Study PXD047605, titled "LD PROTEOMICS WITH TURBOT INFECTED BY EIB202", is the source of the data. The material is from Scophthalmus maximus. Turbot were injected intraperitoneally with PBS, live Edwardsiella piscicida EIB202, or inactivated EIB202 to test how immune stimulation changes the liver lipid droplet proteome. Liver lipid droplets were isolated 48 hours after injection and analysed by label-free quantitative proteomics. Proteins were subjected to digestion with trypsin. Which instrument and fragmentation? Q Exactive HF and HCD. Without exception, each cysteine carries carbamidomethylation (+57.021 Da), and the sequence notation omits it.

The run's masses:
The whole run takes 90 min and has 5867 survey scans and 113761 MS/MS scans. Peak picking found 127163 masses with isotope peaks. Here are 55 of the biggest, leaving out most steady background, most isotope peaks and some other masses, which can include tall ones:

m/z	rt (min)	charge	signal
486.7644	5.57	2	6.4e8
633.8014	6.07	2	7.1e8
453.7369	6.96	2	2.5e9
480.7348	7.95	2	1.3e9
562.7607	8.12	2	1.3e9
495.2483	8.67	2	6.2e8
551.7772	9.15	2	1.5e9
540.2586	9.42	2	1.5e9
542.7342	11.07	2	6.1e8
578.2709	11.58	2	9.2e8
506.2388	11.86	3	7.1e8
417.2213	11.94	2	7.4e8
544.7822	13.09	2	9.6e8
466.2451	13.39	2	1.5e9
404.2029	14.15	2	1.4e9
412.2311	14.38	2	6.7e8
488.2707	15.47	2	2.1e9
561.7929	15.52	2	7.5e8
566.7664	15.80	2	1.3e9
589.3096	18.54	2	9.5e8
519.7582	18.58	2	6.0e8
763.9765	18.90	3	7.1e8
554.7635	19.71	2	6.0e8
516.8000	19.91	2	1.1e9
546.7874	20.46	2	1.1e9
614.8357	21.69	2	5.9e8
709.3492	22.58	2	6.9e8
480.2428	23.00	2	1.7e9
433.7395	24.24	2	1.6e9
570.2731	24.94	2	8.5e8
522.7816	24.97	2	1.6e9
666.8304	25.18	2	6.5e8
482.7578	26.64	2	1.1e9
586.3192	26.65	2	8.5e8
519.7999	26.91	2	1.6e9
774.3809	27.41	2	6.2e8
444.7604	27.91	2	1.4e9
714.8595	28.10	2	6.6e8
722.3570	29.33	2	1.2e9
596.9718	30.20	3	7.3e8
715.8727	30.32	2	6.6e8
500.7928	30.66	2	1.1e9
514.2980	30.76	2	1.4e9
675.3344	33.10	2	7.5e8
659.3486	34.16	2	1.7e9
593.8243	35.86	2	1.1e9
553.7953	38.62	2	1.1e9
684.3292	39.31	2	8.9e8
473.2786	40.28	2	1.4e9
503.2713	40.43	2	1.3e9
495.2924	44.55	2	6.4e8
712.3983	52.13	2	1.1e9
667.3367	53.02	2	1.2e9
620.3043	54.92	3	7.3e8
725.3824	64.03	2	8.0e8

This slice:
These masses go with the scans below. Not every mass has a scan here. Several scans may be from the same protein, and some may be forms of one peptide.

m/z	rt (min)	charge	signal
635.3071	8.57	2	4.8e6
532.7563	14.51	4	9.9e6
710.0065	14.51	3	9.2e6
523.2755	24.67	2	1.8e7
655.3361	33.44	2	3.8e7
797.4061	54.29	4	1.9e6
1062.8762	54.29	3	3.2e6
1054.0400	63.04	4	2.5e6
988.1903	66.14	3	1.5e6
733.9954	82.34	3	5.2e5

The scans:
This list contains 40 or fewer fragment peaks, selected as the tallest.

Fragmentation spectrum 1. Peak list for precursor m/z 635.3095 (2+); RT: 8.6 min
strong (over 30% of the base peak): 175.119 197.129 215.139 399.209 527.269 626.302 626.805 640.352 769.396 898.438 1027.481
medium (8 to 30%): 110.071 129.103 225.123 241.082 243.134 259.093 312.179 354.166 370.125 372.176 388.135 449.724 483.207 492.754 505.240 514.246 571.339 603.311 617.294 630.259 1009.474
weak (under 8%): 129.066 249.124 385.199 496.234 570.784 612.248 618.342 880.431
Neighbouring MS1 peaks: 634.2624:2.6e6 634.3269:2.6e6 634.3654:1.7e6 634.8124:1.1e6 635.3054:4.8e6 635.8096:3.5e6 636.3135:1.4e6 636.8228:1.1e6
Candidate sequences:
#1 EIEEEIQSHR: high, 99%
Source protein: Spectrin beta chain (F2P81_008765, A0A6A4T577)
Fragment assignments: 110.071 is imm H, 175.119 is y1+, 215.139 is a2+, 225.123 is b2-H2O+, 241.082 is EE-H2O internal, 243.134 is b2+, 259.093 is EE internal, 312.179 is y2+, 354.166 is b3-H2O+, 370.125 is EEE-H2O internal, 372.176 is b3+, 385.199 is y6++, 388.135 is EEE internal, 399.209 is y3+, 449.724 is y7++, 483.207 is b4-H2O+, 505.240 is y8-H2O++, 514.246 is y8++, 527.269 is y4+, 570.784 is y9++, 612.248 is b5-H2O+, 626.302 is prec-H2O++, 626.805 is prec-H2O++ isotope, 630.259 is b5+, 640.352 is y5+, 769.396 is y6+, 880.431 is y7-H2O+, 898.438 is y7+, 1009.474 is y8-H2O+, 1027.481 is y8+

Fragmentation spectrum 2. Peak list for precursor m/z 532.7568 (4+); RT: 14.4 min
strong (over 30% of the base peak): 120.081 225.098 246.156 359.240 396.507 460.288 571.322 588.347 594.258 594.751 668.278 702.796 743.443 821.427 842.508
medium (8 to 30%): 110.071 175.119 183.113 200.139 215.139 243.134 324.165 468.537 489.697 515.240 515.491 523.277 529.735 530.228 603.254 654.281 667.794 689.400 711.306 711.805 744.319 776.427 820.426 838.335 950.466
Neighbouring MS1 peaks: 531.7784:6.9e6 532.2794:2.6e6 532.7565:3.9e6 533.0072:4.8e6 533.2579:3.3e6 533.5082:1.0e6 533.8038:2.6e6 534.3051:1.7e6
Candidate sequences:
#1 QVSSHEVGHDEFSTQTLAR: fairly high, 90%
Source protein: Spectrin beta chain (F2P81_008765, A0A6A4T577)
Fragment assignments: 110.071 is imm H, 120.081 is imm F, 175.119 is y1+, 200.139 is a2+, 215.139 is TL internal, 225.098 is SH internal, 246.156 is y2+, 359.240 is y3+, 460.288 is y4+, 529.735 is b10-H2O++, 530.228 is b10-NH3++, 571.322 is y5-NH3+, 588.347 is y5+, 594.258 is b11-H2O++, 594.751 is b11-NH3++, 667.794 is b12-H2O++, 668.278 is b12-NH3++, 689.400 is y6+, 711.306 is b13-H2O++, 711.805 is b13-NH3++, 776.427 is y7+

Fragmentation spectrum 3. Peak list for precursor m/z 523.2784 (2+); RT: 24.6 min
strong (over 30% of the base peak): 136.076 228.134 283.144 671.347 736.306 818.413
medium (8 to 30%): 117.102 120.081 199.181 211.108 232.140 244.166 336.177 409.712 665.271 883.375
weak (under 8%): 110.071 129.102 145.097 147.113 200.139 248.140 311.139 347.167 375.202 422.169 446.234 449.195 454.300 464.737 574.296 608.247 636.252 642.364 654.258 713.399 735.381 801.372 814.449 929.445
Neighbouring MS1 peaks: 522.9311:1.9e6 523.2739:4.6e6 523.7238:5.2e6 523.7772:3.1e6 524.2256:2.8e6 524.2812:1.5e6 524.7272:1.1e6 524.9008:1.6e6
Candidate sequences:
#1 VQFPQVDGR: high, 99%
Source protein: Spectrin beta chain (F2P81_008765, A0A6A4T577)
Fragment assignments: 120.081 is imm F, 200.139 is a2+, 211.108 is b2-NH3+, 228.134 is b2+, 232.140 is y2+, 336.177 is y6++, 347.167 is y3+, 375.202 is b3+, 409.712 is y7++, 446.234 is y4+, 464.737 is y8-H2O++, 574.296 is y5+, 671.347 is y6+, 818.413 is y7+, 929.445 is y8-NH3+

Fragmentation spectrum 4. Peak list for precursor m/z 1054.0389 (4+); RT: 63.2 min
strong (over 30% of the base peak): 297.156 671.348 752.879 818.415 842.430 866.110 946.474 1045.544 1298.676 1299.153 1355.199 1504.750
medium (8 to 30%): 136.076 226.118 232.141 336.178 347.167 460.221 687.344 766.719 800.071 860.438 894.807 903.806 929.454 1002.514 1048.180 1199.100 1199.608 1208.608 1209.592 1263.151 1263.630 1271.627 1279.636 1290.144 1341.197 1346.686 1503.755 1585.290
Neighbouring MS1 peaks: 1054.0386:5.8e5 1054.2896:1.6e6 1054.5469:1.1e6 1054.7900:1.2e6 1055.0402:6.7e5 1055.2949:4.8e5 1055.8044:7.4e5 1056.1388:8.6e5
Relative to scan 3, the neutral mass is about 3167.58 Da heavier. Shared peaks include that scan's y2+, y3+, y6+, y6++ and y7+.
Candidate sequences:
#1 EIEEEIQSHRPLIESLHEQVQALPQAYVQFPQVDGR: fairly high, 90%
Source protein: Spectrin beta chain (F2P81_008765, A0A6A4T577)
Fragment assignments: 136.076 is imm Y, 226.118 is PQ internal, 232.141 is y2+, 297.156 is PQA internal, 336.178 is y6++, 347.167 is y3+, 460.221 is PQAY internal, 671.348 is y6+, 687.344 is PQAYVQ internal, 752.879 is y13++, 766.719 is b19+++, 818.415 is y7+, 842.430 is b21+++, 866.110 is b22+++, 903.806 is b23+++, 929.454 is y8-NH3+, 946.474 is y8+, 1002.514 is b26+++, 1045.544 is y9+, 1199.100 is b20++, 1199.608 is b20++ isotope, 1208.608 is y10+, 1263.151 is b21++, 1279.636 is y11+, 1290.144 is b22-NH3++, 1298.676 is b22++, 1346.686 is b23-NH3++, 1355.199 is b23++, 1504.750 is y13+

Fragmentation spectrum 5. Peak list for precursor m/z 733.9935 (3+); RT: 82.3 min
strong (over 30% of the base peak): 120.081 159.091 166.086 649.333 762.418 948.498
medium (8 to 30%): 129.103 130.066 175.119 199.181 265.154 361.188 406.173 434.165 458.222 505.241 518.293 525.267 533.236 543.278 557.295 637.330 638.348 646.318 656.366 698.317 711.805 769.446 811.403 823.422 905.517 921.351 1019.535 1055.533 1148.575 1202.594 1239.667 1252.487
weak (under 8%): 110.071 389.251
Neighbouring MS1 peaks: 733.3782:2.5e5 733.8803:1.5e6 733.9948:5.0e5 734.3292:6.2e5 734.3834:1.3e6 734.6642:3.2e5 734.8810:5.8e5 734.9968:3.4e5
Candidate sequences:
#1 QFQTDADDMEAWIMETLR: high, 99%
Source protein: Spectrin beta chain (F2P81_008765, A0A6A4T577)
Fragment assignments: 120.081 is imm F, 159.091 is imm W, 175.119 is y1+, 389.251 is y3+, 505.241 is b4+, 518.293 is y4+, 649.333 is y5+, 762.418 is y6+, 921.351 is b8+, 948.498 is y7+, 1019.535 is y8+, 1148.575 is y9+, 1252.487 is b11+

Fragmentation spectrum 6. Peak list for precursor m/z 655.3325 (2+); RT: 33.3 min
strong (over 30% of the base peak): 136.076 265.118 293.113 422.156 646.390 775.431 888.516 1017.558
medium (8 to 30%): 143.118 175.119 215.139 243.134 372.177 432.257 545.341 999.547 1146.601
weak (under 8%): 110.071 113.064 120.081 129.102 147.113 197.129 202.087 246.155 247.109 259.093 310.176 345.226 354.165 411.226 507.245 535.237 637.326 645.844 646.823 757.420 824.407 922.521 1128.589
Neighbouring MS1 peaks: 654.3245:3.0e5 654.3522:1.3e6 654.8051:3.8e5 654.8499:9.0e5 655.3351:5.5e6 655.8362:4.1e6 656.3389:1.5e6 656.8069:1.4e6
Candidate sequences:
#1 YEELETLSVAR: high, 99%
Source protein: Spectrin beta chain (F2P81_008765, A0A6A4T577)
Fragment assignments: 136.076 is imm Y, 175.119 is y1+, 197.129 is TL-H2O internal, 215.139 is TL internal, 243.134 is EL internal, 246.155 is y2+, 259.093 is EE internal, 265.118 is a2+, 293.113 is b2+, 345.226 is y3+, 354.165 is EEL-H2O internal, 372.177 is EEL internal, 422.156 is b3+, 432.257 is y4+, 507.245 is a4+, 535.237 is b4+, 545.341 is y5+, 646.390 is y6+, 646.823 is prec-NH3++, 757.420 is y7-H2O+, 775.431 is y7+, 888.516 is y8+, 999.547 is y9-H2O+, 1017.558 is y9+, 1128.589 is y10-H2O+, 1146.601 is y10+

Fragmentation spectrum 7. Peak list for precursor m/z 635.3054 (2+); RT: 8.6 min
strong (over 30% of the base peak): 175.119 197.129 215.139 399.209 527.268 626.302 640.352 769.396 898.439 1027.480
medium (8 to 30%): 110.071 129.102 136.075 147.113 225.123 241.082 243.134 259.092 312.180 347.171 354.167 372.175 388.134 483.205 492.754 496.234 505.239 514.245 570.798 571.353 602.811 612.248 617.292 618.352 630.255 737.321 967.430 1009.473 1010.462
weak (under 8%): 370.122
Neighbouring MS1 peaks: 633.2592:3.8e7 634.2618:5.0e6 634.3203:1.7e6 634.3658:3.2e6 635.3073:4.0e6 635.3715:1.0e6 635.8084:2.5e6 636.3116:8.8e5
The same precursor as scan 1 and at about the same time. The peaks in common include that scan's y2+, y3+, y4+, y5+, y6+, y7+, y8+ and y8++.
Candidate sequences:
#1 EIEEEIQSHR: high, 99%
Source protein: Spectrin beta chain (F2P81_008765, A0A6A4T577)
Fragment assignments: 110.071 is imm H, 175.119 is y1+, 215.139 is a2+, 225.123 is b2-H2O+, 241.082 is EE-H2O internal, 243.134 is b2+, 259.092 is EE internal, 312.180 is y2+, 354.167 is b3-H2O+, 370.122 is EEE-H2O internal, 372.175 is b3+, 388.134 is EEE internal, 399.209 is y3+, 483.205 is b4-H2O+, 505.239 is y8-H2O++, 514.245 is y8++, 527.268 is y4+, 612.248 is b5-H2O+, 626.302 is prec-H2O++, 630.255 is b5+, 640.352 is y5+, 769.396 is y6+, 898.439 is y7+, 1009.473 is y8-H2O+, 1010.462 is y8-NH3+, 1027.480 is y8+

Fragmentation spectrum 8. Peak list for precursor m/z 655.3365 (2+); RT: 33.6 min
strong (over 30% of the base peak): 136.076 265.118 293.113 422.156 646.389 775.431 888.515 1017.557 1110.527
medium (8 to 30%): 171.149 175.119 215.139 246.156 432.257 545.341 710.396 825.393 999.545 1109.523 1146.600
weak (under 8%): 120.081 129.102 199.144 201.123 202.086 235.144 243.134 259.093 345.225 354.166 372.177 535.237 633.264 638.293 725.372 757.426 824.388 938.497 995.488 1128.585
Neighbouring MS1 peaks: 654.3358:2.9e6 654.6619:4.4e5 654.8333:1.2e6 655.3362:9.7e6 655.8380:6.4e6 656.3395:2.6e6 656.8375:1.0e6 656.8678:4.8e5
Same precursor as scan 6 and at about the same time. Recurring here: scan 6's y3+, y4+, y5+, y6+, y7+, y8+, y9+ and y10+.
Candidate sequences:
#1 YEELETLSVAR: high, 99%
Source protein: Spectrin beta chain (F2P81_008765, A0A6A4T577)
Fragment assignments: 136.076 is imm Y, 175.119 is y1+, 201.123 is LS internal, 215.139 is TL internal, 243.134 is EL internal, 246.156 is y2+, 259.093 is EE internal, 265.118 is a2+, 293.113 is b2+, 345.225 is y3+, 354.166 is EEL-H2O internal, 372.177 is EEL internal, 422.156 is b3+, 432.257 is y4+, 535.237 is b4+, 545.341 is y5+, 646.389 is y6+, 757.426 is y7-H2O+, 775.431 is y7+, 888.515 is y8+, 999.545 is y9-H2O+, 1017.557 is y9+, 1128.585 is y10-H2O+, 1146.600 is y10+

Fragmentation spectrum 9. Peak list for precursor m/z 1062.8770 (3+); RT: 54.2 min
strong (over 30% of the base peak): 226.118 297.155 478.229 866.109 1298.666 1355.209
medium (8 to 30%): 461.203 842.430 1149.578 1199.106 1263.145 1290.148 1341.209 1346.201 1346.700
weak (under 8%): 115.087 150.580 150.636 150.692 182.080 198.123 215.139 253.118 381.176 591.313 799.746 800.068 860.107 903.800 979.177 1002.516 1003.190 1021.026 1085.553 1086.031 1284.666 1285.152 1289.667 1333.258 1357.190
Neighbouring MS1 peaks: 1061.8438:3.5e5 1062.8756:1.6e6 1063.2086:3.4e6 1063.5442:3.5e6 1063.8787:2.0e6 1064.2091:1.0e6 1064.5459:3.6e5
Compared with scan 4, this peptide measures about 1026.52 Da lighter. Shared peaks include that scan's b20++, b21++, b22++ and b23++. Shifted by that mass: scan 4's y11+ to 253.118 (y2+ here), y13+ to 478.229 (y4+ here).
Candidate sequences:
#1 EIEEEIQSHRPLIESLHEQVQALPQAY: fairly high, 90%
Source protein: Spectrin beta chain (F2P81_008765, A0A6A4T577)
Fragment assignments: 182.080 is y1+, 198.123 is PQ-CO internal, 215.139 is a2+, 226.118 is PQ internal, 253.118 is y2+, 297.155 is PQA internal, 381.176 is y3+, 461.203 is y4-NH3+, 478.229 is y4+, 591.313 is y5+, 1021.026 is b17++, 1085.553 is b18++, 1149.578 is b19++, 1199.106 is b20++, 1263.145 is b21++, 1289.667 is b22-H2O++, 1290.148 is b22-NH3++, 1298.666 is b22++, 1346.201 is b23-H2O++, 1346.700 is b23-NH3++, 1355.209 is b23++

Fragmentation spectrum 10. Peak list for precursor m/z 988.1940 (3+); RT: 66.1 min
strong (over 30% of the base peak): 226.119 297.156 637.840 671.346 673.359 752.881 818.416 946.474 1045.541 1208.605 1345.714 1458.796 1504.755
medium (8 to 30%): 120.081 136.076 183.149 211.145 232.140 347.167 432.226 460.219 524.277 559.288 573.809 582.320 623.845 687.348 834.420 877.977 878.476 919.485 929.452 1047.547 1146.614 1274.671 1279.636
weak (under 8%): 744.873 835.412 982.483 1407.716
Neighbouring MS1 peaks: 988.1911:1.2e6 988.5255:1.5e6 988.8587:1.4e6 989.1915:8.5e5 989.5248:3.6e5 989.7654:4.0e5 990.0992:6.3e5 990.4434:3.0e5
Relative to scan 4, the neutral mass is about 1250.57 Da lighter. The peaks in common include scan 4's y6+, y7+, y8+, y9+, y10+, y11+, y13+ and y13++. Moved by the same mass, divided by the ion's charge: that scan's b20++ to 573.809 (b10++ here).
Candidate sequences:
#1 PLIESLHEQVQALPQAYVQFPQVDGR: fairly high, 90%
Source protein: Spectrin beta chain (F2P81_008765, A0A6A4T577)
Fragment assignments: 120.081 is imm F, 136.076 is imm Y, 183.149 is a2+, 211.145 is b2+, 226.119 is PQ internal, 232.140 is y2+, 297.156 is PQA internal, 347.167 is y3+, 460.219 is PQAY internal, 524.277 is b9++, 559.288 is PQAYV internal, 573.809 is b10++, 637.840 is b11++, 671.346 is y6+, 673.359 is b12++, 687.348 is PQAYVQ internal, 752.881 is y13++, 818.416 is y7+, 877.977 is b16++, 878.476 is b16++ isotope, 919.485 is b8+, 929.452 is y8-NH3+, 946.474 is y8+, 1045.541 is y9+, 1047.547 is b9+, 1146.614 is b10+, 1208.605 is y10+, 1274.671 is b11+, 1279.636 is y11+, 1345.714 is b12+, 1458.796 is b13+, 1504.755 is y13+

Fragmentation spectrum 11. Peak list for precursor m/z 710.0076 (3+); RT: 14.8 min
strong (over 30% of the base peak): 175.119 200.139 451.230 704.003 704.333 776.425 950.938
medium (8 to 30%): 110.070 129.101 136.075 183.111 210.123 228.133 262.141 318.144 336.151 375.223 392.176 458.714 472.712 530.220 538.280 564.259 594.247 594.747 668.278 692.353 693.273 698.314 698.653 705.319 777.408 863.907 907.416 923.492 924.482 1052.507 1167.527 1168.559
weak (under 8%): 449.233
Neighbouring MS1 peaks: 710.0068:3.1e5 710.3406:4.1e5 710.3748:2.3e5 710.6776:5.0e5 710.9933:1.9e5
Candidate sequences:
#1 QVSSHEVGHDEFSTQTLAR: fairly high, 90%
Source protein: Spectrin beta chain (F2P81_008765, A0A6A4T577)
Fragment assignments: 110.070 is imm H, 175.119 is y1+, 200.139 is a2+, 210.123 is b2-H2O+, 228.133 is b2+, 318.144 is FST-H2O internal, 336.151 is FST internal, 472.712 is b9-NH3++, 530.220 is b10-NH3++, 594.747 is b11-NH3++, 668.278 is b12-NH3++, 704.003 is prec-H2O+++, 704.333 is prec-NH3+++, 776.425 is y7+, 863.907 is y15++, 907.416 is y16++, 923.492 is y8+, 950.938 is y17++

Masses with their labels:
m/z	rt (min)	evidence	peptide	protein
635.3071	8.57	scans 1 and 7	EIEEEIQSHR	Spectrin beta chain (A0A6A4T577)
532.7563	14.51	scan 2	QVSSHEVGHDEFSTQTLAR	Spectrin beta chain (A0A6A4T577)
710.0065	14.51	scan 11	QVSSHEVGHDEFSTQTLAR	Spectrin beta chain (A0A6A4T577)
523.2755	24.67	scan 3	VQFPQVDGR	Spectrin beta chain (A0A6A4T577)
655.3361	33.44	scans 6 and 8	YEELETLSVAR	Spectrin beta chain (A0A6A4T577)
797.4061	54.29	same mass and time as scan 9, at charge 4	EIEEEIQSHRPLIESLHEQVQALPQAY	Spectrin beta chain (A0A6A4T577)
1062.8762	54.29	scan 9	EIEEEIQSHRPLIESLHEQVQALPQAY	Spectrin beta chain (A0A6A4T577)
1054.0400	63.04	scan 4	EIEEEIQSHRPLIESLHEQVQALPQAYVQFPQVDGR	Spectrin beta chain (A0A6A4T577)
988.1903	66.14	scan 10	PLIESLHEQVQALPQAYVQFPQVDGR	Spectrin beta chain (A0A6A4T577)
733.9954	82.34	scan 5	QFQTDADDMEAWIMETLR	Spectrin beta chain (A0A6A4T577)

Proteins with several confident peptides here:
- Scans 1, 2, 3, 4, 5, 6, 7, 8, 9, 10 and 11: 8 peptides of Spectrin beta chain (F2P81_008765, A0A6A4T577). These scans cover residues 809-845, 849-884 and 892-902 of its 2411 residues.